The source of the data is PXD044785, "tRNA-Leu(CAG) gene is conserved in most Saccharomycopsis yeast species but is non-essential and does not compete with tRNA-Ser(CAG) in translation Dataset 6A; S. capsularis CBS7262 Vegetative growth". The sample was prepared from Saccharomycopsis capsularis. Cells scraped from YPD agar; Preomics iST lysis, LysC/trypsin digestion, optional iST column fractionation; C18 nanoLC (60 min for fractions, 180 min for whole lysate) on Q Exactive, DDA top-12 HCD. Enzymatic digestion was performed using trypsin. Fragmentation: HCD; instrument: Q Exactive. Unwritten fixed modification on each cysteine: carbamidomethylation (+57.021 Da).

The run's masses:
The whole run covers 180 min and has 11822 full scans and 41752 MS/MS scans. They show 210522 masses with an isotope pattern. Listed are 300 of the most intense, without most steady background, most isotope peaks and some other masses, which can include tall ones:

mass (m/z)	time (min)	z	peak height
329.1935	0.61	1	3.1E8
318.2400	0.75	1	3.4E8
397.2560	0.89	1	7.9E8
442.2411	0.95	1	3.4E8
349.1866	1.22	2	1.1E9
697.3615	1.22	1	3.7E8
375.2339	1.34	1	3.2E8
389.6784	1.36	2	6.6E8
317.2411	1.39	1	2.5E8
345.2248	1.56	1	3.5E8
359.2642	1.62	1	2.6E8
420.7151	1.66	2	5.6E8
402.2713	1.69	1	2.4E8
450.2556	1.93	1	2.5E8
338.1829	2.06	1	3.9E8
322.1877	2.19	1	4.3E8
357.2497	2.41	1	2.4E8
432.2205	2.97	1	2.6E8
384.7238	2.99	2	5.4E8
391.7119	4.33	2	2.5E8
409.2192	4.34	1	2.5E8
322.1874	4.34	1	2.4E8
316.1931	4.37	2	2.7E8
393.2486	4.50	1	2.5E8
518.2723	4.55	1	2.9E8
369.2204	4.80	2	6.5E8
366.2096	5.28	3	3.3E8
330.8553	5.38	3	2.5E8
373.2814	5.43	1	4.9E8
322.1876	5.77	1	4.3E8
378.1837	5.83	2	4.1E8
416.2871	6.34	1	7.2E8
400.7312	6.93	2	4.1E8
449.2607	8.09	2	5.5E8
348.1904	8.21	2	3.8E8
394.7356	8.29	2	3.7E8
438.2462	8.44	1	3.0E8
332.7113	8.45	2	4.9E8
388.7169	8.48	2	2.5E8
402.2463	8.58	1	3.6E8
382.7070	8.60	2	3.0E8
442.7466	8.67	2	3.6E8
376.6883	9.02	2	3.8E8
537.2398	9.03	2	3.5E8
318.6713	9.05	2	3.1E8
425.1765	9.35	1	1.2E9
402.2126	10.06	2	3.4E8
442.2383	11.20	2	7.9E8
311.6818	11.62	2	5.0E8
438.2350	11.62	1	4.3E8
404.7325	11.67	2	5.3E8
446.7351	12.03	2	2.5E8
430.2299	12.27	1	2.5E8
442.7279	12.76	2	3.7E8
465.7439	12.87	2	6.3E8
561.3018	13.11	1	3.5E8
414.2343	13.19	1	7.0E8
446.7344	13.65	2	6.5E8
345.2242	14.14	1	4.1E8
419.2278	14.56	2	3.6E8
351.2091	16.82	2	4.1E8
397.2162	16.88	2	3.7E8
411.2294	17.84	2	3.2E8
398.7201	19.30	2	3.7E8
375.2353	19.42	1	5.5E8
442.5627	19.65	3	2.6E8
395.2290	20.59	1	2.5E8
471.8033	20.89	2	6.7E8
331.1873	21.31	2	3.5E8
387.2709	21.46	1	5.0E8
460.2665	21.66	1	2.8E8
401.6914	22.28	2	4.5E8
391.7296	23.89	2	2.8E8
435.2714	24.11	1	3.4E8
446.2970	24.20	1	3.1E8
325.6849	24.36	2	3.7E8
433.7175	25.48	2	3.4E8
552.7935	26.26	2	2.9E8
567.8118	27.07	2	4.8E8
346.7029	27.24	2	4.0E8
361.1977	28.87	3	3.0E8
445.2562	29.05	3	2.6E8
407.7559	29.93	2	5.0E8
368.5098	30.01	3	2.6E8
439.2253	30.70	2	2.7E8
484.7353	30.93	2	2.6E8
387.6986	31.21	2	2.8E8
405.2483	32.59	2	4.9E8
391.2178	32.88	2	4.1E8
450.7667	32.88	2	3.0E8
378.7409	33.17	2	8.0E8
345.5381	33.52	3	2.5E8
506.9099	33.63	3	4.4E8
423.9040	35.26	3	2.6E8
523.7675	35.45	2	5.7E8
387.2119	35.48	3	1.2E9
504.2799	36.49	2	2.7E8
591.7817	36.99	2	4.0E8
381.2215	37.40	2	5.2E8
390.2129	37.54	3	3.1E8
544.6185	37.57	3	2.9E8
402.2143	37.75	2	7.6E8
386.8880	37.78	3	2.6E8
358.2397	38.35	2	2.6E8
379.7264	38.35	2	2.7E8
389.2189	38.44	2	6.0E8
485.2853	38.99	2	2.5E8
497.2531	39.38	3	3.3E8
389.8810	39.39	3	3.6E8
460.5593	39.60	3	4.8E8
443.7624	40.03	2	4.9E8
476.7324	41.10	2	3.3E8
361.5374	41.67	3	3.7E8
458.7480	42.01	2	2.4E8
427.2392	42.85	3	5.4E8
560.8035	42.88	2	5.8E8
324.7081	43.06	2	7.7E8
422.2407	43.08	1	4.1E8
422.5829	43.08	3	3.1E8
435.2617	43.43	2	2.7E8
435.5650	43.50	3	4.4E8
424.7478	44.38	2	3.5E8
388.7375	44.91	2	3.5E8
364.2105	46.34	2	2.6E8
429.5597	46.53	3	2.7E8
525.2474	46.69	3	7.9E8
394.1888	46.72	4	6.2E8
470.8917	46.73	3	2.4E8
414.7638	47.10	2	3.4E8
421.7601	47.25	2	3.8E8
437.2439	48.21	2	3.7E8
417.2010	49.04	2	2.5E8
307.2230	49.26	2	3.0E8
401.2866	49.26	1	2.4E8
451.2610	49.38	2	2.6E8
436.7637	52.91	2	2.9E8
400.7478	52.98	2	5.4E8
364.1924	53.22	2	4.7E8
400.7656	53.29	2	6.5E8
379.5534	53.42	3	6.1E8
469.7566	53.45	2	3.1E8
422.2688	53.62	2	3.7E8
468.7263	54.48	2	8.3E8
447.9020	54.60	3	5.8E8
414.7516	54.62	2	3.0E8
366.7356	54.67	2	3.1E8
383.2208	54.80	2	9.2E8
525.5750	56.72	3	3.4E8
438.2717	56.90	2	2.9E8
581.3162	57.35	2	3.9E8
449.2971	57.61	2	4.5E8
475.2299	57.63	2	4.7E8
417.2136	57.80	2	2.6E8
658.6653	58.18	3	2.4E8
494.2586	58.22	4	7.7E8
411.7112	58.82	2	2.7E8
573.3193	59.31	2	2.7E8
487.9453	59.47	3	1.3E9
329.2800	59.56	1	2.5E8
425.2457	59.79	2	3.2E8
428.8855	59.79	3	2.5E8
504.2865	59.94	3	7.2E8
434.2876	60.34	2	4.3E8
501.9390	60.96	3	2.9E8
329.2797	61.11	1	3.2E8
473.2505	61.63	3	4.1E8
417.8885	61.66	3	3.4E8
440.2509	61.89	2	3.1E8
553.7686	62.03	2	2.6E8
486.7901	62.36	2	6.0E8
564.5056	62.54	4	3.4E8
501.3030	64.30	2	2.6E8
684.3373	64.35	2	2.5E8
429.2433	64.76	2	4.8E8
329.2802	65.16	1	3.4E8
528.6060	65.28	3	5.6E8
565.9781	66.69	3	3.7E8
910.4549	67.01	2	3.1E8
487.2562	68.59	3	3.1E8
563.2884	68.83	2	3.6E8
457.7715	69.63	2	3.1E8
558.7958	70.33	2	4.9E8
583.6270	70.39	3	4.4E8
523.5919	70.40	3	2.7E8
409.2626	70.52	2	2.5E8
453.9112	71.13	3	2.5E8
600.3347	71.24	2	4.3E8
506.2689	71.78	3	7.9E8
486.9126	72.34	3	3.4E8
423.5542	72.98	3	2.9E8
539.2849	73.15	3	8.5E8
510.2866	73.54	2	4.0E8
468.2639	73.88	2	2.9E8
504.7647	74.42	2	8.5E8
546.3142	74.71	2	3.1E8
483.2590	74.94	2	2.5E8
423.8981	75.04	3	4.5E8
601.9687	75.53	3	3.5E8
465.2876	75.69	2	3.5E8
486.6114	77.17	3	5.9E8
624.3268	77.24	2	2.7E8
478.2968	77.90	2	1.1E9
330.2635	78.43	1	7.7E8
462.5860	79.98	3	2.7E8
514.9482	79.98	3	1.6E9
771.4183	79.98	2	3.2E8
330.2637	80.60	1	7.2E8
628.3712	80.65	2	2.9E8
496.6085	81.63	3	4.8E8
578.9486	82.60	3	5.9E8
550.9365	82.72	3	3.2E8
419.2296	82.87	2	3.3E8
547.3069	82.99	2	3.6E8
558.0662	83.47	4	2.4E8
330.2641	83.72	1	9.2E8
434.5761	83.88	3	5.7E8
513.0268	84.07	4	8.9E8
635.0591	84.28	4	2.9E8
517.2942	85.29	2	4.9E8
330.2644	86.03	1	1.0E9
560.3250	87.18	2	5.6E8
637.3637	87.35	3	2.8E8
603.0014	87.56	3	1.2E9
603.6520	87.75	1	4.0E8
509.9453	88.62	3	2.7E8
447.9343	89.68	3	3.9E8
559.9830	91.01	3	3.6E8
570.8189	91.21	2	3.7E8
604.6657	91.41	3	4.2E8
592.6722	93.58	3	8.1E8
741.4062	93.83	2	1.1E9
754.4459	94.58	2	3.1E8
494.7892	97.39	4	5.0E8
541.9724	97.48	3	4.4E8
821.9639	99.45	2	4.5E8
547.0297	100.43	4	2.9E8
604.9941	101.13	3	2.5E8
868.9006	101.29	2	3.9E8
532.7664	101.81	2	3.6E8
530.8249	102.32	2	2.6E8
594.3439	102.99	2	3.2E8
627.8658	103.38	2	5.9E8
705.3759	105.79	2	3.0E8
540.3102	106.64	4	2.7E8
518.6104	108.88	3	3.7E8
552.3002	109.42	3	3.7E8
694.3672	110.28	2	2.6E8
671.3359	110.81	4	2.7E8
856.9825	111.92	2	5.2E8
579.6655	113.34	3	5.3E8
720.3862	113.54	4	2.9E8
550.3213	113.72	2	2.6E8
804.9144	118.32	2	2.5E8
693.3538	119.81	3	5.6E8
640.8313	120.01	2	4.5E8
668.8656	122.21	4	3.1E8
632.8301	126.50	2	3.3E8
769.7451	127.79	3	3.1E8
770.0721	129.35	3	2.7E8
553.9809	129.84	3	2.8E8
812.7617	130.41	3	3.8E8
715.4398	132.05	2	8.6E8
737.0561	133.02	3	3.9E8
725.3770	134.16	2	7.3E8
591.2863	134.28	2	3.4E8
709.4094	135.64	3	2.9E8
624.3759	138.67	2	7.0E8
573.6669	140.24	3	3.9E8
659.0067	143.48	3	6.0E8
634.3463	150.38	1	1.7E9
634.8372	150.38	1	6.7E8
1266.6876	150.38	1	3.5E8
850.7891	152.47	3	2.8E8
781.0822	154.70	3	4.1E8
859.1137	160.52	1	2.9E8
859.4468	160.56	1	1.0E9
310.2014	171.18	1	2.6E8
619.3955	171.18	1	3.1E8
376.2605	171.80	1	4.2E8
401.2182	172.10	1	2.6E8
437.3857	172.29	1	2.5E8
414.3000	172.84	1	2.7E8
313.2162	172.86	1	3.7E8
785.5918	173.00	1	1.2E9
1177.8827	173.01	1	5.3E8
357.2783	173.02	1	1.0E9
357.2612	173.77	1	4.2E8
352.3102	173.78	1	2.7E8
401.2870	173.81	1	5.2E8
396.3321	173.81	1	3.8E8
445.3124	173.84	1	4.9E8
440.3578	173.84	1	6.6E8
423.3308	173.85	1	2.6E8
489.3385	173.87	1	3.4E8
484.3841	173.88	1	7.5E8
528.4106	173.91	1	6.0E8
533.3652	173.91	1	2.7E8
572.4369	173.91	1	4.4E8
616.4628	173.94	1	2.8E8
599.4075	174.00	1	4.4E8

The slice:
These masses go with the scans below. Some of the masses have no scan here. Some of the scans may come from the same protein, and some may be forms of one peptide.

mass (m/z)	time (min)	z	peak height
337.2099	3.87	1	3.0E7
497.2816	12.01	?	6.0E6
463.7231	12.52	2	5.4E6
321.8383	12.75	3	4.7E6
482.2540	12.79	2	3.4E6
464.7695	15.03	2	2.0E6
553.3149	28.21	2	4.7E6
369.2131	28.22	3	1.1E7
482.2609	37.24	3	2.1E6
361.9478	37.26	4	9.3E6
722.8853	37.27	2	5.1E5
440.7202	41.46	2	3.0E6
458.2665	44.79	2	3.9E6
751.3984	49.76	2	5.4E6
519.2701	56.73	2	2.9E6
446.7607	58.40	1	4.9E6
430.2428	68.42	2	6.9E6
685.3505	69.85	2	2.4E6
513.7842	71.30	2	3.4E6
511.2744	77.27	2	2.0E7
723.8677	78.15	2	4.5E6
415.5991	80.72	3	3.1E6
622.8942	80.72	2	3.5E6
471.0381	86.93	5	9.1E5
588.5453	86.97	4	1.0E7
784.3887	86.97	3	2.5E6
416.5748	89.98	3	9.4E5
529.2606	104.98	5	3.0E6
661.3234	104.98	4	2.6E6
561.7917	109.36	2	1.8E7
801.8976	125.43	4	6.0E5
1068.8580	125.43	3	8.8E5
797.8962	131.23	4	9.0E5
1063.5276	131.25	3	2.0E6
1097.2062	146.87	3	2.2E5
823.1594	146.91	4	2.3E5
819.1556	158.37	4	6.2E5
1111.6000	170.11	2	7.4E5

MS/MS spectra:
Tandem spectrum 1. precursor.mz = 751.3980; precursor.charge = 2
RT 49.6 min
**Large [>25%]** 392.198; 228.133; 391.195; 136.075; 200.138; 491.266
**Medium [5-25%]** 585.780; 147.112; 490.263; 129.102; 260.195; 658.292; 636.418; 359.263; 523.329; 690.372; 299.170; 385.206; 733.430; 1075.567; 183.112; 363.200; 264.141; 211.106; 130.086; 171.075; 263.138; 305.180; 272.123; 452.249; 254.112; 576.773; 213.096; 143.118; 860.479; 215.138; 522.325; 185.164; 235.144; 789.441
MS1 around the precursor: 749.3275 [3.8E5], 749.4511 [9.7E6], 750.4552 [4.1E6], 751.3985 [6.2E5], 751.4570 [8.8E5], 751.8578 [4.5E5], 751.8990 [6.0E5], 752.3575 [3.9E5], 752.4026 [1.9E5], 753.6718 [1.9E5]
Matched peaks:
y1 +K: 147.112
y7: 690.372
y8 +V: 789.441
y9 +A: 860.479
y12 +GGT: 1075.567
b2 +NL: 228.133
b3 +A: 299.170
y1-H2O: 129.102
y1-NH3: 130.086
b2-NH3: 211.106
a2: 200.138
ID: NLAQGGTAVGTGLNTK, 90%
Source protein: a variant or close relative of fumarate hydratase (DASC09_044990, A0AAV5QR16, Saccharomycopsis crataegensis)

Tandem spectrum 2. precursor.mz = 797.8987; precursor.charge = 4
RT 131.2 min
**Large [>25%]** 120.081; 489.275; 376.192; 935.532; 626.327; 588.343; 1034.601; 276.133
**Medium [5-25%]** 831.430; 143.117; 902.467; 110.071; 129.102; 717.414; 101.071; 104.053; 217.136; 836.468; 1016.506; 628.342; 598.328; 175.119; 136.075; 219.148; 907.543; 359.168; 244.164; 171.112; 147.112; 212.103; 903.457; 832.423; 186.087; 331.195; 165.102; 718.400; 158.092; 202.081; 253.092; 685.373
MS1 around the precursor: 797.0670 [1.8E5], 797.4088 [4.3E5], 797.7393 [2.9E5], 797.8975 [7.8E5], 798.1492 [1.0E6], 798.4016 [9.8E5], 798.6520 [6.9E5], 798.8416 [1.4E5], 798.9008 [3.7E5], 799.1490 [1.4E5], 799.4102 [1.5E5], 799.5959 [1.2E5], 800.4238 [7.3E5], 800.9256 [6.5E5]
Matched peaks:
y1 +R: 175.119
y3 +SN: 376.192
y4 +I: 489.275
y5 +V: 588.343
y7 +NE: 831.430
y8 +A: 902.467
y9 +N: 1016.506
b5: 626.327
b7 +PL: 836.468
b8 +V: 935.532
b9 +V: 1034.601
y1-NH3: 158.092
y3-NH3: 359.168
a8: 907.543
internal-NA: 186.087
internal-SN: 202.081
internal-DH: 253.092
internal-FQ: 276.133
immonium Q: 101.071
immonium M: 104.053
immonium H: 110.071
immonium F: 120.081
ID: LIDHFPLVVFQTGSGTQSNMNANEVISNR, 90%
Source protein: fumarate hydratase (DASC09_044990, A0AAV5QR16, Saccharomycopsis crataegensis)

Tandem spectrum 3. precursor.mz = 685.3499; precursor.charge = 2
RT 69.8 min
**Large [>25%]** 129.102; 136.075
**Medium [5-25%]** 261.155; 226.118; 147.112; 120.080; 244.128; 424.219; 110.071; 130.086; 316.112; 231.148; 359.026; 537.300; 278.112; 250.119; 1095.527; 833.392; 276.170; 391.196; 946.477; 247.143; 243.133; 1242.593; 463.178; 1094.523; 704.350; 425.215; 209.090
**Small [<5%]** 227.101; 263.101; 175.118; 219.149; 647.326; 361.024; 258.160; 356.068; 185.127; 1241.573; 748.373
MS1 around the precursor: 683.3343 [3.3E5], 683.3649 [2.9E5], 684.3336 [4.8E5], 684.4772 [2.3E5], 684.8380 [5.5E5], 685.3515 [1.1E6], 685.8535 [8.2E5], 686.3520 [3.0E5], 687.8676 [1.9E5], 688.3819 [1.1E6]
Matched peaks:
y1 +K: 147.112
y2 +N: 261.155
y3 +Y: 424.219
y4 +L: 537.300
y9: 1094.523
b2 +KF: 276.170
b3 +D: 391.196
b6 +EAI: 704.350
b7 +E: 833.392
b8 +L: 946.477
y1-H2O: 129.102
y1-NH3: 130.086
y2-NH3: 244.128
b2-H2O: 258.160
internal-AI: 185.127
internal-IE: 243.133
internal-YN-CO: 250.119
internal-FD: 263.101
internal-YN: 278.112
internal-DEA: 316.112
internal-FDEA: 463.178
immonium F: 120.080
immonium Y: 136.075
y9 M+1: 1095.527
ID: KFDEAIELYNK, 99%
Source protein: Hsp90 cochaperone (DASC09_022800, A0AAV5QKT6, Saccharomycopsis crataegensis)

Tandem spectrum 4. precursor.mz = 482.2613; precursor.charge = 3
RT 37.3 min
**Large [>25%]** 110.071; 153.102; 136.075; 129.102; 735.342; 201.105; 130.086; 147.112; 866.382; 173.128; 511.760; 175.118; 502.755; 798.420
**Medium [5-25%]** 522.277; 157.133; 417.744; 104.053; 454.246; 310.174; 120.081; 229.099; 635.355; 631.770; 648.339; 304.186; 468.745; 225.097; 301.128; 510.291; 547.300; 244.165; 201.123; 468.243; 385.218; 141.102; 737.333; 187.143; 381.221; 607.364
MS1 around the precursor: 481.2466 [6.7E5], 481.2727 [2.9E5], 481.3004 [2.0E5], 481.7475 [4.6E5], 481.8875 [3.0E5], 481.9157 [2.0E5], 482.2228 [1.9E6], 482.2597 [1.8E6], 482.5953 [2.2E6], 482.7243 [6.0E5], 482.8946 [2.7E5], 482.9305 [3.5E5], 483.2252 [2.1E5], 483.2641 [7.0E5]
Matched peaks:
y1 +K: 147.112
y2 +Y: 310.174
y4 +SL: 510.291
b3 +IDR: 385.218
b4 +H: 522.277
b5 +L: 635.355
b6 +Y: 798.420
b7^2 +H: 468.243
b8^2 +S: 511.760
y1-H2O: 129.102
y1-NH3: 130.086
b8-H2O^2: 502.755
a2: 201.123
a5: 607.364
internal-HS: 225.097
internal-YH: 301.128
immonium H: 110.071
immonium Y: 136.075
b7^2 M+1: 468.745
ID: IDRHLYHSLYK, 99%
Source protein: Ribosomal protein L19 (DASC09_034210, A0AAV5QN92, Saccharomycopsis crataegensis)

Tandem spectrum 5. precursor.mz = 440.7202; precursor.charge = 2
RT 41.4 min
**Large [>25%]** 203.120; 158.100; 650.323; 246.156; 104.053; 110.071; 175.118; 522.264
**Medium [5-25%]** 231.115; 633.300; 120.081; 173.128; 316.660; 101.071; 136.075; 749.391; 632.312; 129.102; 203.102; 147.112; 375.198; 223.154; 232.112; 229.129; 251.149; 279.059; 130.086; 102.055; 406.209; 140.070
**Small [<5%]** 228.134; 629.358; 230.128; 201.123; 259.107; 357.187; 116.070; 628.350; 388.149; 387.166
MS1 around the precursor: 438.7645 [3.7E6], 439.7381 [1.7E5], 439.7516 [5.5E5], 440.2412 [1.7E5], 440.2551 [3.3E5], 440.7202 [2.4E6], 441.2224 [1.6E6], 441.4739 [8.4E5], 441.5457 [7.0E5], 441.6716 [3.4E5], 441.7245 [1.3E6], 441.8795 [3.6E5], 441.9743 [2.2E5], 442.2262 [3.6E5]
Matched peaks:
y1 +R: 175.118
y2 +A: 246.156
y3 +E: 375.198
y4 +F: 522.264
y5 +Q: 650.323
y6 +V: 749.391
b2 +MV: 231.115
y2-NH3: 229.129
y3-H2O: 357.187
y5-H2O: 632.312
y5-NH3: 633.300
y5-H2O^2: 316.660
a2: 203.120
internal-VQ: 228.134
immonium Q: 101.071
immonium E: 102.055
immonium M: 104.053
immonium F: 120.081
ID: MVQFEAR, 99%
Source protein: DNA-directed RNA polymerase core subunit (DASC09_060070, A0AAV5QX37, Saccharomycopsis crataegensis)

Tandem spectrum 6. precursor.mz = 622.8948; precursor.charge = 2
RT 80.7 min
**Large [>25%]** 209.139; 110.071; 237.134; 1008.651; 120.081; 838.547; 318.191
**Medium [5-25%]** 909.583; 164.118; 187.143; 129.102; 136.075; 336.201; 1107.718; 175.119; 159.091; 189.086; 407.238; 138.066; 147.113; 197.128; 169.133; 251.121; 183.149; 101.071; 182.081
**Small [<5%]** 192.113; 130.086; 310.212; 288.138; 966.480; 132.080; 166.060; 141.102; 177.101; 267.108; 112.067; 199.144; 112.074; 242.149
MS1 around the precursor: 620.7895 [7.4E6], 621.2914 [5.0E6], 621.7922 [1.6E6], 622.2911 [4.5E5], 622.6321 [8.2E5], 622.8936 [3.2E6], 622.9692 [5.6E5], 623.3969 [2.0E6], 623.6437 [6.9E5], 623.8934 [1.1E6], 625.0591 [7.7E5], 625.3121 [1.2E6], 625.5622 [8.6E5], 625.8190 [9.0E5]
Matched peaks:
y1 +R: 175.119
y8: 838.547
y9 +A: 909.583
y10 +V: 1008.651
y11 +V: 1107.718
b2 +HV: 237.134
b3 +V: 336.201
b4 +A: 407.238
b3-H2O: 318.191
a2: 209.139
internal-PV-CO: 169.133
internal-PV: 197.128
internal-VV: 199.144
internal-IAG: 242.149
internal-PVL: 310.212
immonium H: 110.071
ID: HVVAPVLIAGIR, 90%
Source protein: Endonuclease LCL3 (DASC09_028880, A0AAV5QN32, Saccharomycopsis crataegensis)

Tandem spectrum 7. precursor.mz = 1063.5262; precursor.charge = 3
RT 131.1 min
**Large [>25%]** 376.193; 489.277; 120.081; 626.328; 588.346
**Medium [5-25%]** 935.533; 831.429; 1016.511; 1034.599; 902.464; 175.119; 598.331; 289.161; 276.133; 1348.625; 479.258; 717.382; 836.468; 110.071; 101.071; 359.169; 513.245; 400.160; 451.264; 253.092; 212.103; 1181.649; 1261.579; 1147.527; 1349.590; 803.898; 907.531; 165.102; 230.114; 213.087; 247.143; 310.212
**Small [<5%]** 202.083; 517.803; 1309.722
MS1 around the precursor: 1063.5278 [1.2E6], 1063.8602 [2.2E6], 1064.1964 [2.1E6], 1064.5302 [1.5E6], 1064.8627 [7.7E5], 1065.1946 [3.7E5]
The same neutral mass as scan 2, at another charge and at about the same time. Shared peaks include that scan's b9, y1, y3, y4, y5, y7, y8 and y9.
Matched peaks:
y1 +R: 175.119
y2 +N: 289.161
y3 +S: 376.193
y4 +I: 489.277
y5 +V: 588.346
y6 +E: 717.382
y7 +N: 831.429
y8 +A: 902.464
y9 +N: 1016.511
y11 +NM: 1261.579
y12 +S: 1348.625
b4: 479.258
b5 +F: 626.328
b7 +PL: 836.468
b8 +V: 935.533
b9 +V: 1034.599
b9^2: 517.803
b11 +FQ: 1309.722
y3-NH3: 359.169
a4: 451.264
a5: 598.331
a8: 907.531
internal-SN: 202.083
internal-QT-H2O: 212.103
internal-QT: 230.114
internal-VF: 247.143
internal-DH: 253.092
internal-FQ: 276.133
internal-PLV: 310.212
internal-DHF: 400.160
internal-IDHF: 513.245
immonium Q: 101.071
immonium H: 110.071
immonium F: 120.081
ID: LIDHFPLVVFQTGSGTQSNMNANEVISNR, 99%
Source protein: fumarate hydratase (DASC09_044990, A0AAV5QR16, Saccharomycopsis crataegensis)

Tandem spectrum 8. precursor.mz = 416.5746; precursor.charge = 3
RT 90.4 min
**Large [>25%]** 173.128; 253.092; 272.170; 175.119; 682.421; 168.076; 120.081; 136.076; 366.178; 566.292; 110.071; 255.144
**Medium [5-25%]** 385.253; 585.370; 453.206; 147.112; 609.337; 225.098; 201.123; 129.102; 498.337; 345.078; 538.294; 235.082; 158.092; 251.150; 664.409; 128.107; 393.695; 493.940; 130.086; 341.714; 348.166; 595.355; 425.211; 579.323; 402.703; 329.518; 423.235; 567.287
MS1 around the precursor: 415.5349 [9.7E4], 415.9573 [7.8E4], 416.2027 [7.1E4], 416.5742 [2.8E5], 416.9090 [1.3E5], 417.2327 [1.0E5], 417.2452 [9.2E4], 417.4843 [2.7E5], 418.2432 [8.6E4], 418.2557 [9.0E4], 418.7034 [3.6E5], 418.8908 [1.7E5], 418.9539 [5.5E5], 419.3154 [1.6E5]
Matched peaks:
y1 +R: 175.119
y2 +P: 272.170
y3 +L: 385.253
y4 +L: 498.337
y5 +S: 585.370
y6 +P: 682.421
y6^2: 341.714
b2 +SI: 201.123
b4 +DH: 453.206
b5 +L: 566.292
y1-NH3: 158.092
y2-NH3: 255.144
y6-H2O: 664.409
a2: 173.128
a4: 425.211
a5: 538.294
internal-DH-CO: 225.098
internal-HL: 251.150
internal-DH: 253.092
internal-IDH: 366.178
immonium H: 110.071
ID: SIDHLPSLLPR, 99%
Source protein: Saccharopine dehydrogenase [NAD(+), L-lysine-forming] (DASC09_034640, A0AAV5QN96, Saccharomycopsis crataegensis)

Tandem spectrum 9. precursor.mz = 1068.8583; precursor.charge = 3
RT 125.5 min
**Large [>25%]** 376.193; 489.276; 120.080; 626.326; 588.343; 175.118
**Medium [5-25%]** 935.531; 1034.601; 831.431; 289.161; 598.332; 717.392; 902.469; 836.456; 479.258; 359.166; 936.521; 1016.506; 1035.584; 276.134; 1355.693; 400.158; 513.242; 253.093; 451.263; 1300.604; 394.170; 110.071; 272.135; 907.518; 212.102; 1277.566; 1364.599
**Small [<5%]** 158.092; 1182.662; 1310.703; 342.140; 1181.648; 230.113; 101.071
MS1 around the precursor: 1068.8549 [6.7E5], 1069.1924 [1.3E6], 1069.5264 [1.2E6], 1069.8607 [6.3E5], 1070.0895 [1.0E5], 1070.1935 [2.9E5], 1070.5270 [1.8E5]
Compared with scan 2, this peptide measures about 15.99 Da heavier. Recurring here: that scan's b9, y1, y3, y4, y5, y7, y8 and y9.
Matched peaks:
y1 +R: 175.118
y2 +N: 289.161
y3 +S: 376.193
y4 +I: 489.276
y5 +V: 588.343
y6 +E: 717.392
y7 +N: 831.431
y8 +A: 902.469
y9 +N: 1016.506
y12 +SNM[Oxidation]: 1364.599
b4: 479.258
b5 +F: 626.326
b7 +PL: 836.456
b8 +V: 935.531
b9 +V: 1034.601
y1-NH3: 158.092
y2-NH3: 272.135
y3-NH3: 359.166
b24-NH3^2: 1300.604
a4: 451.263
a5: 598.332
internal-QT-H2O: 212.102
internal-QT: 230.113
internal-DH: 253.093
internal-FQ: 276.134
internal-DHF: 400.158
internal-IDHF: 513.242
immonium Q: 101.071
immonium H: 110.071
immonium F: 120.080
ID: LIDHFPLVVFQTGSGTQSNM[Oxidation]NANEVISNR, 99%
Source protein: fumarate hydratase (DASC09_044990, A0AAV5QR16, Saccharomycopsis crataegensis)

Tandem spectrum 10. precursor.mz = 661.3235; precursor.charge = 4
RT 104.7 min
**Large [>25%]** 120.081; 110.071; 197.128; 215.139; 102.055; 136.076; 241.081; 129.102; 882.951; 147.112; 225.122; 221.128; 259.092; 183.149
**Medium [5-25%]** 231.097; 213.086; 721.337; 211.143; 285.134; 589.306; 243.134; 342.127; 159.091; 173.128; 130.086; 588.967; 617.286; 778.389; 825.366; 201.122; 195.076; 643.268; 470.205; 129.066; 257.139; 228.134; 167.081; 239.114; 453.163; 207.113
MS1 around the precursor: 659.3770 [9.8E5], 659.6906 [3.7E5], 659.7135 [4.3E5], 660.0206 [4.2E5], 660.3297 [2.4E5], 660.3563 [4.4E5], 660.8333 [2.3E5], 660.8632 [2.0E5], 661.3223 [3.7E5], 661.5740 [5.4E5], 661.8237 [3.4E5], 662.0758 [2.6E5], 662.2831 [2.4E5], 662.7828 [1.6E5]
Matched peaks:
y1 +K: 147.112
y3 +CY: 470.205
y6 +FAH: 825.366
y11^2: 721.337
y14^2 +PLI: 882.951
y14^3: 588.967
b2 +EL: 243.134
y1-H2O: 129.102
y1-NH3: 130.086
b2-H2O: 225.122
a1: 102.055
a2: 215.139
internal-PL-CO: 183.149
internal-PL: 211.143
internal-EE-CO: 231.097
internal-HT: 239.114
internal-EE-H2O: 241.081
internal-EE: 259.092
immonium H: 110.071
immonium F: 120.081
immonium Y: 136.076
y14^3 M+1: 589.306
ID: ELEEQTFPLIHTHIQFAHCYK via the M+1 peak, 60% or ELEEQ[Deamidated]TFPLIHTHIQFAHCYK, 30%
Either deamidation, or the instrument picked a heavier isotope.
Source protein: Saccharopine dehydrogenase [NAD(+), L-lysine-forming] (DASC09_034640, A0AAV5QN96, Saccharomycopsis crataegensis)

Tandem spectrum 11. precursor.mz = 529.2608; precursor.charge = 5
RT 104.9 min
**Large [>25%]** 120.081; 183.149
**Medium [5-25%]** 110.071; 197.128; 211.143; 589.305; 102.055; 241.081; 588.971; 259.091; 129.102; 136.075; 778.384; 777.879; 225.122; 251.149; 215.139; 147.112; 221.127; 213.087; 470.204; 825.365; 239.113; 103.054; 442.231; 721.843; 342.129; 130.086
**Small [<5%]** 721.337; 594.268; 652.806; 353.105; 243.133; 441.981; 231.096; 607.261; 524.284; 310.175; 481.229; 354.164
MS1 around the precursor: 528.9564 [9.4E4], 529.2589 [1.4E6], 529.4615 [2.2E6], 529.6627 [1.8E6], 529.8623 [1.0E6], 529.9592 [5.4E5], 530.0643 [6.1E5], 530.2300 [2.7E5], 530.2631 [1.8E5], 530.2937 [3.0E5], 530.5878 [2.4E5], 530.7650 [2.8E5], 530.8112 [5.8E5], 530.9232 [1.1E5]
Matched peaks:
y1 +K: 147.112
y2 +Y: 310.175
y3 +C: 470.204
y4 +H: 607.261
y6 +FA: 825.365
y10^2: 652.806
y11^2 +H: 721.337
y11^3: 481.229
y12^2 +I: 777.879
y14^3 +PL: 588.971
b2 +EL: 243.133
y1-H2O: 129.102
y1-NH3: 130.086
b2-H2O: 225.122
b3-H2O: 354.164
a1: 102.055
a2: 215.139
internal-PL-CO: 183.149
internal-PL: 211.143
internal-EE-CO: 231.096
internal-HT: 239.113
internal-EE-H2O: 241.081
internal-IH: 251.149
internal-EE: 259.091
immonium H: 110.071
immonium F: 120.081
immonium Y: 136.075
y14^3 M+1: 589.305
y11^2 M+1: 721.843
y12^2 M+1: 778.384
ID: ELEEQTFPLIHTHIQFAHCYK via the M+1 peak, 80% or ELEEQ[Deamidated]TFPLIHTHIQFAHCYK, 15%
Either deamidation, or the instrument picked a heavier isotope.
Source protein: Saccharopine dehydrogenase [NAD(+), L-lysine-forming] (DASC09_034640, A0AAV5QN96, Saccharomycopsis crataegensis)

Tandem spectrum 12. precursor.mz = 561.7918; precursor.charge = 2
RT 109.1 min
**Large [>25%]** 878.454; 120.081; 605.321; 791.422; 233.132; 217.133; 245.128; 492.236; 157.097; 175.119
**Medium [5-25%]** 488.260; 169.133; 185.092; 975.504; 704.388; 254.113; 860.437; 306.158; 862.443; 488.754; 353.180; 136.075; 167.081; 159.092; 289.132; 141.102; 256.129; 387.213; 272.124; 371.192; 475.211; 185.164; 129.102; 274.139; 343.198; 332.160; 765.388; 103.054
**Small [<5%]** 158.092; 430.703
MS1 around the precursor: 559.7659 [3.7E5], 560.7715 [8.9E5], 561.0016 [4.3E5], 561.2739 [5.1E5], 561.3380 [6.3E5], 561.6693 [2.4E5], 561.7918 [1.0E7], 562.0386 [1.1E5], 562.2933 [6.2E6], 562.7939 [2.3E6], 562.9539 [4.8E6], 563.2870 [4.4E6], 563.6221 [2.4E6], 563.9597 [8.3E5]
Matched peaks:
y1 +R: 175.119
y2 +M: 306.158
y3 +W: 492.236
y4 +I: 605.321
y5 +V: 704.388
y6 +S: 791.422
y7 +S: 878.454
y8 +P: 975.504
y8^2: 488.260
b2 +FP: 245.128
b3 +S: 332.160
y1-NH3: 158.092
y2-NH3: 289.132
y3-NH3: 475.211
y6-H2O^2: 387.213
y7-H2O: 860.437
a2: 217.133
internal-PS-CO: 157.097
internal-PS-H2O: 167.081
internal-PS: 185.092
internal-PSS-H2O: 254.113
internal-SSV-H2O: 256.129
internal-PSS: 272.124
internal-SSV: 274.139
internal-PSSV: 371.192
immonium F: 120.081
immonium W: 159.092
ID: FPSSVIWMR, 99%
Source protein: Ribosomal protein L19 (DASC09_034210, A0AAV5QN92, Saccharomycopsis crataegensis)

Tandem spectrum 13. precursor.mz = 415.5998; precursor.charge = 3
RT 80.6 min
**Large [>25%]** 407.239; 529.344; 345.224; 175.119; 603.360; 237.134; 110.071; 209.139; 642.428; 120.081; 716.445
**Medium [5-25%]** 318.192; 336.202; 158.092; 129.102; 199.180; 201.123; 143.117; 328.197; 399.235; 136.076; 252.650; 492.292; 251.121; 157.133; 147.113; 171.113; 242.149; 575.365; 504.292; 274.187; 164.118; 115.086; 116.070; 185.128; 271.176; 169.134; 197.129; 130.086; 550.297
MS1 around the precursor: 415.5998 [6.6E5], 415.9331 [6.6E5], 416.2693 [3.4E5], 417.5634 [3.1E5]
The same neutral mass as scan 6, in a different charge state and at about the same time. The peaks in common include that scan's b2, b3, b4 and y1.
Matched peaks:
y1 +R: 175.119
y3 +GI: 345.224
y5 +IA: 529.344
y6 +L: 642.428
b2 +HV: 237.134
b3 +V: 336.202
b4 +A: 407.239
b5 +P: 504.292
b5^2: 252.650
b6 +V: 603.360
b7 +L: 716.445
y1-NH3: 158.092
y2-NH3: 271.176
y3-NH3: 328.197
y4-NH3: 399.235
b3-H2O: 318.192
a2: 209.139
a6: 575.365
internal-VA-CO: 143.117
internal-IA-CO: 157.133
internal-PV-CO: 169.134
internal-VA: 171.113
internal-IA: 185.128
internal-PV: 197.129
internal-IAG: 242.149
immonium H: 110.071
ID: HVVAPVLIAGIR, 99%
Source protein: Endonuclease LCL3 (DASC09_028880, A0AAV5QN32, Saccharomycopsis crataegensis)

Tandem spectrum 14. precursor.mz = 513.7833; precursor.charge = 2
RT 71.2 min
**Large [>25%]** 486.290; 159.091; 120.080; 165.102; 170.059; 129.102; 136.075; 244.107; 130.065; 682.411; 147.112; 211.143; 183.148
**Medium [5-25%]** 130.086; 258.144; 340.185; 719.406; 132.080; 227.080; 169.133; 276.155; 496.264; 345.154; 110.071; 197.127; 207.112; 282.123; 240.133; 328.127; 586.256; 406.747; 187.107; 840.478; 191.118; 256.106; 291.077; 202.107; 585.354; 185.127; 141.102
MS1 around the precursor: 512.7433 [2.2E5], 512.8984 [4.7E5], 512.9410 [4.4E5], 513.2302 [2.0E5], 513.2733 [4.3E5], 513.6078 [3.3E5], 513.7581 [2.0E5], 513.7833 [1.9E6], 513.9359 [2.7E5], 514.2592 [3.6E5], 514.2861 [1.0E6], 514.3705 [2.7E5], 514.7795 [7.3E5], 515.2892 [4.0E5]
Matched peaks:
y1 +K: 147.112
y2 +E: 276.155
y4 +PL: 486.290
y5 +V: 585.354
y6 +P: 682.411
y8 +GT: 840.478
b2 +WG: 244.107
b3 +T: 345.154
y1-H2O: 129.102
y1-NH3: 130.086
y2-H2O: 258.144
internal-PLE: 340.185
immonium W: 159.091
ID: WGTPVPLEK, 99%
Source protein: methionine--tRNA ligase (DASC09_005740, A0AAV5QEU7, Saccharomycopsis crataegensis)

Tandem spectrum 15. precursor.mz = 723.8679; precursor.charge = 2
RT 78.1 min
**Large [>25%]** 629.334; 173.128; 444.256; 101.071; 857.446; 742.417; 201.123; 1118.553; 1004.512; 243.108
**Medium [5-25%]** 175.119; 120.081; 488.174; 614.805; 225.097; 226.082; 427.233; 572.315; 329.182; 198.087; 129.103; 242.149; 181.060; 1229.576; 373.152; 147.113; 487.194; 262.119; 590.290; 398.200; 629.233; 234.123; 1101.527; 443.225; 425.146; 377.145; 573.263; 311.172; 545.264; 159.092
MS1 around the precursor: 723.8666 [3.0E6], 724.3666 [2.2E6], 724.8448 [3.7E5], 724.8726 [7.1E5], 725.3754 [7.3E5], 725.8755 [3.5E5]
Matched peaks:
y1 +R: 175.119
y4 +PTA: 444.256
y5 +Q: 572.315
y6 +G: 629.334
y7 +I: 742.417
y8 +D: 857.446
y9 +F: 1004.512
y10 +N: 1118.553
b2 +SL: 201.123
b3 +Q: 329.182
b4 +N: 443.225
b5 +F: 590.290
y4-NH3: 427.233
y10-NH3: 1101.527
y11-NH3: 1229.576
y11-H2O^2: 614.805
b3-H2O: 311.172
b5-NH3: 573.263
a2: 173.128
internal-NF-CO: 234.123
internal-LQ: 242.149
internal-QN: 243.108
internal-NF: 262.119
internal-NFD: 377.145
internal-QPTA: 398.200
immonium Q: 101.071
immonium F: 120.081
ID: SLQNFDIGQPTAR, 99%
Source protein: fumarate hydratase (DASC09_044990, A0AAV5QR16, Saccharomycopsis crataegensis)

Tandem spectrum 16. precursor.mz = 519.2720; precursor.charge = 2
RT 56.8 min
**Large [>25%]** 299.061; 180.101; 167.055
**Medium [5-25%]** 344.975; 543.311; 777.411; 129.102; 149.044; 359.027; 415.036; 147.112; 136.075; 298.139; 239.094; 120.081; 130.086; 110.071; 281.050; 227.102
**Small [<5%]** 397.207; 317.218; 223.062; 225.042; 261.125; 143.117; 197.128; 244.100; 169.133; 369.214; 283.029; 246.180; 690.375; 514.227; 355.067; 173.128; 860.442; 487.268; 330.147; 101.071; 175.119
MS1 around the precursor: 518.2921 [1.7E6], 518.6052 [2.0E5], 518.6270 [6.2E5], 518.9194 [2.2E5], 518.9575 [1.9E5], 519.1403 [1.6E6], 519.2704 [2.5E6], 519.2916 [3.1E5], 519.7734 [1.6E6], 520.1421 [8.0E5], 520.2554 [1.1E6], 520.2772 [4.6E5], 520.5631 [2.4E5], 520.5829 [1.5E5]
Matched peaks:
y1 +K: 147.112
y2 +V: 246.180
y3 +A: 317.218
y5 +PE: 543.311
y6 +F: 690.375
y7 +S: 777.411
b2 +LM[Oxidation]: 261.125
y1-H2O: 129.102
y1-NH3: 130.086
y8-CH4SO: 860.442
b2-CH4SO: 197.128
b3-H2O: 330.147
prec-CH4SO^2: 487.268
immonium F: 120.081
ID: LM[Oxidation]SFPEAVK, 99%
Source protein: Hsp90 cochaperone (DASC09_022800, A0AAV5QKT6, Saccharomycopsis crataegensis)

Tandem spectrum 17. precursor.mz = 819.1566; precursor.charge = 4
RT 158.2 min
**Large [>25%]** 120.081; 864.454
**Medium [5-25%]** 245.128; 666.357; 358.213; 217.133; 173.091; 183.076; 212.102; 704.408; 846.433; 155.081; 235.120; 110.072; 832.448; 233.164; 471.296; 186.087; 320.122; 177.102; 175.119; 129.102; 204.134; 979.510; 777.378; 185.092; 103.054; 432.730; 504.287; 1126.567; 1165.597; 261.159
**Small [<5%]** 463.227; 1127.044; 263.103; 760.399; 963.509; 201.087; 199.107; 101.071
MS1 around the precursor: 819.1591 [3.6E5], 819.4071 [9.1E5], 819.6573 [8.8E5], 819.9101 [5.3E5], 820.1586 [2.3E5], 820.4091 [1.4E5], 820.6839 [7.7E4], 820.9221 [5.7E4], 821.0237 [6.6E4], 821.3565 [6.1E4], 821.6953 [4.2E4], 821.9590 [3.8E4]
Matched peaks:
y2 +GK: 204.134
y6: 666.357
y8 +PT: 864.454
y8^2: 432.730
b2 +PF: 245.128
b3 +L: 358.213
b4 +L: 471.296
b7 +SMA: 760.399
y1-H2O: 129.102
y8-H2O: 846.433
a2: 217.133
internal-GP: 155.081
internal-AN: 186.087
internal-PT: 199.107
internal-FL-CO: 233.164
internal-PH: 235.120
internal-FL: 261.159
internal-PHLD: 463.227
immonium Q: 101.071
immonium H: 110.072
immonium F: 120.081
ID: PFLLSMANAGPDTNGSQFFITTVPTPHLDGK, 90%
Source protein: a variant or close relative of Peptidyl-prolyl cis-trans isomerase (DASC09_021490, A0AAV5QJB2, Saccharomycopsis crataegensis)

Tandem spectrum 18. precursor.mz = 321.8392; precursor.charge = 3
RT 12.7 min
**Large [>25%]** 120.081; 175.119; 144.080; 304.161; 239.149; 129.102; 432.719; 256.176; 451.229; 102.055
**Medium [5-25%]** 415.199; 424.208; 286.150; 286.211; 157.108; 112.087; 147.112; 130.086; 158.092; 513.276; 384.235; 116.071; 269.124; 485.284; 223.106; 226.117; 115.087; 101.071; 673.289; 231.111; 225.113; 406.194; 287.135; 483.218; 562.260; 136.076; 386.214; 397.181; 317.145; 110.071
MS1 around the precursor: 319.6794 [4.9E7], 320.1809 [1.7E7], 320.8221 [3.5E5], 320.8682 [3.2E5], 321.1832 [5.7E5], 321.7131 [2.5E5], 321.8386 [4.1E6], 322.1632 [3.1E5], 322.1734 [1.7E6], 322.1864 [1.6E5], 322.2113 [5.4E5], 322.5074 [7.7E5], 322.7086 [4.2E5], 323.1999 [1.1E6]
Matched peaks:
y1 +R: 175.119
y2 +E: 304.161
y3 +F: 451.229
y3^2: 226.117
y6^2 +RQE: 432.719
b2 +VR: 256.176
b3 +Q: 384.235
b4 +E: 513.276
y1-H2O: 157.108
y1-NH3: 158.092
y2-H2O: 286.150
y2-NH3: 287.135
y4-H2O: 562.260
y6-NH3^2: 424.208
b2-NH3: 239.149
b2-NH3^2: 120.081
a4: 485.284
immonium Q: 101.071
immonium E: 102.055
immonium R-NH3: 112.087
ID: VRQEFER, 99%
Source protein: Uncharacterized protein (DASC09_017870, A0AAV5QIN6, Saccharomycopsis crataegensis)

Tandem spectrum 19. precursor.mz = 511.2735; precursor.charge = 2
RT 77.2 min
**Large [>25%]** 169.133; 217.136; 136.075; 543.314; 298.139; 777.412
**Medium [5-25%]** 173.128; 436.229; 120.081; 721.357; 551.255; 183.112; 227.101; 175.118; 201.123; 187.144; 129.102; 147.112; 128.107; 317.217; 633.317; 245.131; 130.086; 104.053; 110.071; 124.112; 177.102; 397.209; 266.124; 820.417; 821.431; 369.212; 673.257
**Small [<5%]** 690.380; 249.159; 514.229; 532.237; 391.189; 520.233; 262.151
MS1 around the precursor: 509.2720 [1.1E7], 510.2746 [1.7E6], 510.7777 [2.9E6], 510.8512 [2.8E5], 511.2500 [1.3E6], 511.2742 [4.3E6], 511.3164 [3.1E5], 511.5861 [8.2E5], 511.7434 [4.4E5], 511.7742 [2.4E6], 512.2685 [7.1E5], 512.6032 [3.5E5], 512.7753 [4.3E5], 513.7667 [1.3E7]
Compared with scan 16, this peptide measures about 16.00 Da lighter. The peaks in common include scan 16's y1, y3, y5, y6 and y7. Moved by the same mass: that scan's b2 to 245.131.
Matched peaks:
y1 +K: 147.112
y3 +AV: 317.217
y5 +PE: 543.314
y6 +F: 690.380
y7 +S: 777.412
b2 +LM: 245.131
y1-H2O: 129.102
y1-NH3: 130.086
a2: 217.136
internal-PEA: 298.139
internal-PEAV: 397.209
immonium M: 104.053
immonium F: 120.081
ID: LMSFPEAVK, 99%
Source protein: Hsp90 cochaperone (DASC09_022800, A0AAV5QKT6, Saccharomycopsis crataegensis)

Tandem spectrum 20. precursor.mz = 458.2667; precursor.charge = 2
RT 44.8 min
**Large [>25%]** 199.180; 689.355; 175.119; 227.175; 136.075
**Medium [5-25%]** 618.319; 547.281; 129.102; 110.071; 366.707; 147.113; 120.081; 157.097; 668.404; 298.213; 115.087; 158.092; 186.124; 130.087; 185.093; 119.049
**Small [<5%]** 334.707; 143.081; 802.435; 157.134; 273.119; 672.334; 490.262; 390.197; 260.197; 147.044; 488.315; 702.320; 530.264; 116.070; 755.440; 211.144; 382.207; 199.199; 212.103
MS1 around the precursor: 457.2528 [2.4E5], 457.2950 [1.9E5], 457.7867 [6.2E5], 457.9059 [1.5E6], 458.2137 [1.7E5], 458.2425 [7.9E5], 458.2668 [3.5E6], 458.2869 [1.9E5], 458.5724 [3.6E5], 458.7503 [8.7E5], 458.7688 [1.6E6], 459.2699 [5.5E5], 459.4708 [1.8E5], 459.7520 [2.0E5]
Matched peaks:
y1 +R: 175.119
y4 +SLD: 490.262
y5 +G: 547.281
y6 +A: 618.319
y7 +A: 689.355
y8 +I: 802.435
b2 +LI: 227.175
b3 +A: 298.213
y1-NH3: 158.092
y2-NH3: 273.119
y7-NH3: 672.334
a2: 199.180
internal-AA-CO: 115.087
internal-AA: 143.081
ID: LIAAGSLDR, 99%
Source protein: Chromatin-silencing transcriptional regulator (DASC09_046740, A0AAV5QS95, Saccharomycopsis crataegensis)

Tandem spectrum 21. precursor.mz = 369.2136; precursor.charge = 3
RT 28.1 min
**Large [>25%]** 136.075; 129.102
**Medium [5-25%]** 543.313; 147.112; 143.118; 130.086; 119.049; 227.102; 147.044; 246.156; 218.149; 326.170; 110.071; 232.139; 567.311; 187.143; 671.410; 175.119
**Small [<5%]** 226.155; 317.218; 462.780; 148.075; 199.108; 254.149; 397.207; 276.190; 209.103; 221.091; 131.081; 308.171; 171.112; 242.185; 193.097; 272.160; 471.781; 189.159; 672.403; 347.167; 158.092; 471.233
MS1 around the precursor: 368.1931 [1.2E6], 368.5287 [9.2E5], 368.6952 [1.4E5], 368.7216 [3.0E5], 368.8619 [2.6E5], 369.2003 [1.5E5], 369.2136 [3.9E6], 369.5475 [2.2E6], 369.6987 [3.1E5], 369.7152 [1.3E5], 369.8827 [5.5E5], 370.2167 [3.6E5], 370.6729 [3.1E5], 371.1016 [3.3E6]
Matched peaks:
y1 +K: 147.112
y2 +A: 218.149
y3 +V: 317.218
y5 +PE: 543.313
y5^2: 272.160
y6 +K: 671.410
y9^2 +GTL: 471.781
b2 +YG: 221.091
y1-H2O: 129.102
y1-NH3: 130.086
y9-H2O^2: 462.780
a2: 193.097
internal-VA-CO: 143.118
internal-VA: 171.112
internal-PE-CO: 199.108
internal-KP: 226.155
internal-PE: 227.102
internal-LK: 242.185
internal-PEV: 326.170
internal-PEVA: 397.207
immonium Y: 136.075
ID: YGTLKPEVAK, 99%
Source protein: fumarate hydratase (DASC09_044990, A0AAV5QR16, Saccharomycopsis crataegensis)

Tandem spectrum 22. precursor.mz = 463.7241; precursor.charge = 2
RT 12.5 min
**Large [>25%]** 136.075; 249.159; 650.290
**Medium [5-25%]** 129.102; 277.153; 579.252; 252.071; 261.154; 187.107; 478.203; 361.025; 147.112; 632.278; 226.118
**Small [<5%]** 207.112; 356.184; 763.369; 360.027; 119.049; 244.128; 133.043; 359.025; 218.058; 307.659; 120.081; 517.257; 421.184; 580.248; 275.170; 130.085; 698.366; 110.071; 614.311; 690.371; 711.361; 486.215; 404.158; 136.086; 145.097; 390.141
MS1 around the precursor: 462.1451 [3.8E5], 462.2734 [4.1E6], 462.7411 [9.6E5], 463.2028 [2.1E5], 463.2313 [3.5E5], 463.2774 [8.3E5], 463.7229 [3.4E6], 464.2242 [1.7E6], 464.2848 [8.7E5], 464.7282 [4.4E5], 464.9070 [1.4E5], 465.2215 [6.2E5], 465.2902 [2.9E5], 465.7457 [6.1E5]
Matched peaks:
y1 +K: 147.112
y2 +N: 261.154
y3 +C: 421.184
y4 +G: 478.203
y5 +T: 579.252
y6 +A: 650.290
y7 +L: 763.369
b2 +YL: 277.153
y1-H2O: 129.102
y1-NH3: 130.085
y2-NH3: 244.128
y3-NH3: 404.158
y6-H2O: 632.278
a2: 249.159
internal-GC: 218.058
internal-ATGC: 390.141
immonium C(cam): 133.043
immonium Y: 136.075
ID: YLATGCNK, 99%
Source protein: Chromatin-silencing transcriptional regulator (DASC09_046740, A0AAV5QS95, Saccharomycopsis crataegensis)

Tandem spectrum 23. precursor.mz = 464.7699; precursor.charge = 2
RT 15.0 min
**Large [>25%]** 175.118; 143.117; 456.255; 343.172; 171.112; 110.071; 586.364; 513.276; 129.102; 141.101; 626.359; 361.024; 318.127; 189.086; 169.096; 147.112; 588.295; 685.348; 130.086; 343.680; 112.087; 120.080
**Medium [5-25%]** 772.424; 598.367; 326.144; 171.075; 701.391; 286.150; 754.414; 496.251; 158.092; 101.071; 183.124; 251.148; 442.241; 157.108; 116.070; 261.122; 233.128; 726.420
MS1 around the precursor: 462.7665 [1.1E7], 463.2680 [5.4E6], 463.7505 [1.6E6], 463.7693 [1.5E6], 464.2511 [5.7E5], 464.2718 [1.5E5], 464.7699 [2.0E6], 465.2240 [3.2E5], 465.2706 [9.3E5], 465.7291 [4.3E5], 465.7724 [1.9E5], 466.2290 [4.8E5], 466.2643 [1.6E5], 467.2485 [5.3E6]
Matched peaks:
y1 +R: 175.118
y5: 586.364
y6 +D: 701.391
y7 +A: 772.424
b3 +RAD: 343.172
b4 +V: 442.241
b5 +A: 513.276
b6 +L: 626.359
b7 +Q: 754.414
y1-H2O: 157.108
y1-NH3: 158.092
y2-NH3: 286.150
b3-NH3: 326.144
b5-NH3: 496.251
a6: 598.367
a7: 726.420
prec-NH3^2: 456.255
internal-VA-CO: 143.117
internal-VA: 171.112
immonium Q: 101.071
immonium R-NH3: 112.087
ID: RADVALQR, 99%
Source protein: Pat1 protein (DASC09_043180, A0AAV5QQ05, Saccharomycopsis crataegensis)

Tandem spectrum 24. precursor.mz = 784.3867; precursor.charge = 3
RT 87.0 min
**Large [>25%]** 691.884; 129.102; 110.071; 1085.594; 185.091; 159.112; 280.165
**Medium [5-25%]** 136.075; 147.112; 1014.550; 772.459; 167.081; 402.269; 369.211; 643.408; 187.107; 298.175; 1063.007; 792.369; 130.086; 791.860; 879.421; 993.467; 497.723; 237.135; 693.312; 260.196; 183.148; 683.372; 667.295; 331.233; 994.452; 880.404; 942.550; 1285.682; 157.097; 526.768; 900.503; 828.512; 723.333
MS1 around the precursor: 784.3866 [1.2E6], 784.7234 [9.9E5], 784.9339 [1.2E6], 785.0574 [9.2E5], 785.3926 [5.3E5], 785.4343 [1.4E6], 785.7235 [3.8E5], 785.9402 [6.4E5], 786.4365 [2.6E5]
Matched peaks:
y5: 693.312
y7 +SV: 879.421
y8 +N: 993.467
y12^2: 723.333
y13^2 +H: 791.860
immonium H: 110.071
y13^2 M+1: 792.369
ID: KIDVELAHSLDHNSVVCCVR, 90%
Source protein: Chromatin-silencing transcriptional regulator (DASC09_046740, A0AAV5QS95, Saccharomycopsis crataegensis)

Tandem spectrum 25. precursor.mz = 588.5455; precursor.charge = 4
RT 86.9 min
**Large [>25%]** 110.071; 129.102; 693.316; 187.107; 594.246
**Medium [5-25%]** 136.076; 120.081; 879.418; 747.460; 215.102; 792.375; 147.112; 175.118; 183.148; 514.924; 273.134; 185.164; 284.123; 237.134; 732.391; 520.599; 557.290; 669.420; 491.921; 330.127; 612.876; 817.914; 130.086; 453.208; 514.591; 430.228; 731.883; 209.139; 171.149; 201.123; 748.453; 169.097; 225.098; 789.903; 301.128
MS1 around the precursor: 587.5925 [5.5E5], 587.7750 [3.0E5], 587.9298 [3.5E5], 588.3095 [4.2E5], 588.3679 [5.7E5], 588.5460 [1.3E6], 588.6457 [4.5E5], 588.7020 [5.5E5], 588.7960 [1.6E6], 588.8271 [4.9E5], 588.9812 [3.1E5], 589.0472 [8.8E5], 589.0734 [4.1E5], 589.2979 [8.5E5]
Matched peaks:
y1 +R: 175.118
y4 +CCV: 594.246
y5 +V: 693.316
y6 +V: 792.375
y7 +S: 879.418
b14^3: 520.599
internal-HSLD: 453.208
immonium H: 110.071
ID: KIDVELAHSLDHNSVVCCVR, 90%
Source protein: Chromatin-silencing transcriptional regulator (DASC09_046740, A0AAV5QS95, Saccharomycopsis crataegensis)

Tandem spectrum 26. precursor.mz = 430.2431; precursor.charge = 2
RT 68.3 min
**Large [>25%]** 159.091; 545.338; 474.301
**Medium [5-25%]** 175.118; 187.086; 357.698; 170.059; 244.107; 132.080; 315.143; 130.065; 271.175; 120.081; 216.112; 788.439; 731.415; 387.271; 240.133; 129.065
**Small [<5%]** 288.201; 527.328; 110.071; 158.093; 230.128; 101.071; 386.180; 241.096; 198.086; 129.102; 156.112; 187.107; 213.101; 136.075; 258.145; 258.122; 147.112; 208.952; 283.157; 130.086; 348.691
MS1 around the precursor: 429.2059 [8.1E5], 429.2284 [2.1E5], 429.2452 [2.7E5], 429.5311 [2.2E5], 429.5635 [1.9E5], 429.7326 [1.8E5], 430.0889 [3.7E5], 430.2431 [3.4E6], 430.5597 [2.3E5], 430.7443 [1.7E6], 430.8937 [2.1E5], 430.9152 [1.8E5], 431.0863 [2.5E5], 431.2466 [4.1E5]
Matched peaks:
y1 +R: 175.118
y2 +I: 288.201
y3 +V: 387.271
y4 +S: 474.301
y5 +A: 545.338
y6 +W: 731.415
y7 +G: 788.439
b2 +AG: 129.065
b3 +W: 315.143
b4 +A: 386.180
y1-NH3: 158.093
y2-NH3: 271.175
y5-H2O: 527.328
y6-NH3^2: 357.698
a2: 101.071
internal-SV: 187.107
internal-GW-CO: 216.112
internal-WA-CO: 230.128
internal-ASV-H2O: 240.133
internal-GW: 244.107
internal-WA: 258.122
internal-ASV: 258.145
immonium W: 159.091
ID: AGWASVIR, 99%
Source protein: Endonuclease LCL3 (DASC09_028880, A0AAV5QN32, Saccharomycopsis crataegensis)

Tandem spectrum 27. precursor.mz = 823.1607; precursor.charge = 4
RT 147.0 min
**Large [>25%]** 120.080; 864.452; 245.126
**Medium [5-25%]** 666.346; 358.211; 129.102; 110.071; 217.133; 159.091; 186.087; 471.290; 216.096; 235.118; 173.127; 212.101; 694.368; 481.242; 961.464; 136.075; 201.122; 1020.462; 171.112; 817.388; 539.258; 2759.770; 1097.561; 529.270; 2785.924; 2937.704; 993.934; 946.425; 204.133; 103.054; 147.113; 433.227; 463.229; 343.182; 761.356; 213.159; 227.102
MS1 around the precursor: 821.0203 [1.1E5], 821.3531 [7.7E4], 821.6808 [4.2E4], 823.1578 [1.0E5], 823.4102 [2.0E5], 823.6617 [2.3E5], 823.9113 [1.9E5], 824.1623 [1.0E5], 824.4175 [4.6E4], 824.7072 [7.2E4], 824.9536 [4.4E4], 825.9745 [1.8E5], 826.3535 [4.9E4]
Relative to scan 17, the neutral mass is about 16.02 Da heavier. Shared peaks include that scan's b2, b3, b4, y2, y6 and y8.
Matched peaks:
y1 +K: 147.113
y2 +G: 204.133
y6: 666.346
y8 +PT: 864.452
b2 +PF: 245.126
b3 +L: 358.211
b4 +L: 471.290
b9: 961.464
y1-H2O: 129.102
b11-H2O: 1097.561
a2: 217.133
internal-LS-CO: 173.127
internal-AN: 186.087
internal-LS: 201.122
internal-TN: 216.096
internal-PH: 235.118
internal-PHLD: 463.229
immonium H: 110.071
immonium F: 120.080
ID: PFLLSM[Oxidation]ANAGPDTNGSQFFITTVPTPHLDGK, 90%
Source protein: a variant or close relative of Peptidyl-prolyl cis-trans isomerase (DASC09_021490, A0AAV5QJB2, Saccharomycopsis crataegensis)

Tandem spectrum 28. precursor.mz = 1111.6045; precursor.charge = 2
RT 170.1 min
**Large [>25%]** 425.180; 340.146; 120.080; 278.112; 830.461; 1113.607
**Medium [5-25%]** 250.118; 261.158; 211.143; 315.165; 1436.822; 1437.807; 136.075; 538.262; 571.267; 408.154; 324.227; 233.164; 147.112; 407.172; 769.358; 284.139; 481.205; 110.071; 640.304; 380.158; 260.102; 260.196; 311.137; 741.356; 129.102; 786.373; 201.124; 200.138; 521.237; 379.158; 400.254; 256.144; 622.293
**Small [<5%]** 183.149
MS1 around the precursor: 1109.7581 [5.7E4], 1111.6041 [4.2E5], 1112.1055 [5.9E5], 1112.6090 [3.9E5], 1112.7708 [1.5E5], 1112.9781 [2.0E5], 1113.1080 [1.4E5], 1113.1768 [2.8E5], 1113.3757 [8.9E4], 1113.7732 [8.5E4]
Matched peaks:
y1 +K: 147.112
y2 +L: 260.196
y8: 830.461
y11 +PSV: 1113.607
y14 +PLL: 1436.822
b2 +NY: 278.112
b3 +F: 425.180
b4 +L: 538.262
b6 +FT: 786.373
y1-H2O: 129.102
b2-H2O: 260.102
b3-H2O: 407.172
b3-NH3: 408.154
b4-NH3: 521.237
b6-NH3: 769.358
a2: 250.118
internal-PL-CO: 183.149
internal-TV: 201.124
internal-PL: 211.143
internal-FL-CO: 233.164
internal-FL: 261.158
internal-YF: 311.137
internal-PLL: 324.227
internal-PTGTVD: 571.267
immonium F: 120.080
immonium Y: 136.075
ID: NYFLFTPLLPSVPTGTVDLK, 90%
Source protein: NADH:ubiquinone reductase (non-electrogenic) (DASC09_038460, A0AAV5QP78, Saccharomycopsis crataegensis)

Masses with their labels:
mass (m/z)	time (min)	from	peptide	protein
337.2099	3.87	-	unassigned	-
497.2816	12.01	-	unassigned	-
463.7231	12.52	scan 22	YLATGCNK	Chromatin-silencing transcriptional regulator (A0AAV5QS95)
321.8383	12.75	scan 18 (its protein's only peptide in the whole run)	VRQEFER	Uncharacterized protein (A0AAV5QIN6) (rests on one peptide)
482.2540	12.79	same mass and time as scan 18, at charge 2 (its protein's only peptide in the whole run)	VRQEFER	Uncharacterized protein (A0AAV5QIN6) (rests on one peptide)
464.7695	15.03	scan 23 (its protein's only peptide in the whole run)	RADVALQR	Pat1 protein (A0AAV5QQ05) (rests on one peptide)
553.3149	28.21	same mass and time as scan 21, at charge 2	YGTLKPEVAK	fumarate hydratase (A0AAV5QR16)
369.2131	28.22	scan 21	YGTLKPEVAK	fumarate hydratase (A0AAV5QR16)
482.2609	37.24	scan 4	IDRHLYHSLYK	Ribosomal protein L19 (A0AAV5QN92)
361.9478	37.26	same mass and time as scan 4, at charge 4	IDRHLYHSLYK	Ribosomal protein L19 (A0AAV5QN92)
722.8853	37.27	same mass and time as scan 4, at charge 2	IDRHLYHSLYK	Ribosomal protein L19 (A0AAV5QN92)
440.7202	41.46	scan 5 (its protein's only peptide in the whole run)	MVQFEAR	DNA-directed RNA polymerase core subunit (A0AAV5QX37) (rests on one peptide)
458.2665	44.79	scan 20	LIAAGSLDR	Chromatin-silencing transcriptional regulator (A0AAV5QS95)
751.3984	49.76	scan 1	NLAQGGTAVGTGLNTK	a variant or close relative of fumarate hydratase (A0AAV5QR16)
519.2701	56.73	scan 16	LM[Oxidation]SFPEAVK	Hsp90 cochaperone (A0AAV5QKT6)
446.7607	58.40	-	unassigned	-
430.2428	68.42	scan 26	AGWASVIR	Endonuclease LCL3 (A0AAV5QN32)
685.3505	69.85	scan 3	KFDEAIELYNK	Hsp90 cochaperone (A0AAV5QKT6)
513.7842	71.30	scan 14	WGTPVPLEK	methionine--tRNA ligase (A0AAV5QEU7)
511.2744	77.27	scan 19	LMSFPEAVK	Hsp90 cochaperone (A0AAV5QKT6)
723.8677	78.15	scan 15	SLQNFDIGQPTAR	fumarate hydratase (A0AAV5QR16)
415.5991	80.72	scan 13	HVVAPVLIAGIR	Endonuclease LCL3 (A0AAV5QN32)
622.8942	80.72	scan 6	HVVAPVLIAGIR	Endonuclease LCL3 (A0AAV5QN32)
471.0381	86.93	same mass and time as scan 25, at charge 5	KIDVELAHSLDHNSVVCCVR	Chromatin-silencing transcriptional regulator (A0AAV5QS95)
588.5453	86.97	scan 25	KIDVELAHSLDHNSVVCCVR	Chromatin-silencing transcriptional regulator (A0AAV5QS95)
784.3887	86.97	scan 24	KIDVELAHSLDHNSVVCCVR	Chromatin-silencing transcriptional regulator (A0AAV5QS95)
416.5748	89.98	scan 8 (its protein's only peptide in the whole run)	SIDHLPSLLPR	Saccharopine dehydrogenase [NAD(+), L-lysine-forming] (A0AAV5QN96) (rests on one peptide)
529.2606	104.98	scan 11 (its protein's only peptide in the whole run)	ELEEQTFPLIHTHIQFAHCYK via the M+1 peak (uncertain)	Saccharopine dehydrogenase [NAD(+), L-lysine-forming] (A0AAV5QN96) (rests on one peptide)
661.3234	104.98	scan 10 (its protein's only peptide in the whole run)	ELEEQTFPLIHTHIQFAHCYK via the M+1 peak (uncertain)	Saccharopine dehydrogenase [NAD(+), L-lysine-forming] (A0AAV5QN96) (rests on one peptide)
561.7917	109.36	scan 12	FPSSVIWMR	Ribosomal protein L19 (A0AAV5QN92)
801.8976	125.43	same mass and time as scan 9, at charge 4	LIDHFPLVVFQTGSGTQSNM[Oxidation]NANEVISNR	fumarate hydratase (A0AAV5QR16)
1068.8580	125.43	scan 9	LIDHFPLVVFQTGSGTQSNM[Oxidation]NANEVISNR	fumarate hydratase (A0AAV5QR16)
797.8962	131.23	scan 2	LIDHFPLVVFQTGSGTQSNMNANEVISNR	fumarate hydratase (A0AAV5QR16)
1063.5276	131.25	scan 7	LIDHFPLVVFQTGSGTQSNMNANEVISNR	fumarate hydratase (A0AAV5QR16)
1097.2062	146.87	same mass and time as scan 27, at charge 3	PFLLSM[Oxidation]ANAGPDTNGSQFFITTVPTPHLDGK	a variant or close relative of Peptidyl-prolyl cis-trans isomerase (A0AAV5QJB2)
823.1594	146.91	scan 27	PFLLSM[Oxidation]ANAGPDTNGSQFFITTVPTPHLDGK	a variant or close relative of Peptidyl-prolyl cis-trans isomerase (A0AAV5QJB2)
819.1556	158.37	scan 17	PFLLSMANAGPDTNGSQFFITTVPTPHLDGK	a variant or close relative of Peptidyl-prolyl cis-trans isomerase (A0AAV5QJB2)
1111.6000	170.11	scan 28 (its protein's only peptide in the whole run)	NYFLFTPLLPSVPTGTVDLK	NADH:ubiquinone reductase (non-electrogenic) (A0AAV5QP78) (rests on one peptide)

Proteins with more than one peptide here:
- Scans 1, 2, 7, 9, 15 and 21: 4 peptides of fumarate hydratase (DASC09_044990, A0AAV5QR16, Saccharomycopsis crataegensis) or of its close relatives.
- Scans 3, 16 and 19: 2 peptides of Hsp90 cochaperone (DASC09_022800, A0AAV5QKT6, Saccharomycopsis crataegensis). These scans cover residues 258-268 and 424-432 of its 568 residues.
- Scans 4 and 12: 2 peptides of Ribosomal protein L19 (DASC09_034210, A0AAV5QN92, Saccharomycopsis crataegensis). These scans cover residues 101-109 and 127-137 of its 200 residues.
- Scans 6, 13 and 26: 2 peptides of Endonuclease LCL3 (DASC09_028880, A0AAV5QN32, Saccharomycopsis crataegensis). These scans cover residues 191-202 and 422-429 of its 894 residues.
- Scans 8, 10 and 11: 2 peptides of Saccharopine dehydrogenase [NAD(+), L-lysine-forming] (DASC09_034640, A0AAV5QN96, Saccharomycopsis crataegensis). These scans cover residues 79-99 and 318-328 of its 374 residues.
- Scans 20, 22, 24 and 25: 3 peptides of Chromatin-silencing transcriptional regulator (DASC09_046740, A0AAV5QS95, Saccharomycopsis crataegensis). These scans cover residues 323-342, 349-356 and 497-505 of its 663 residues.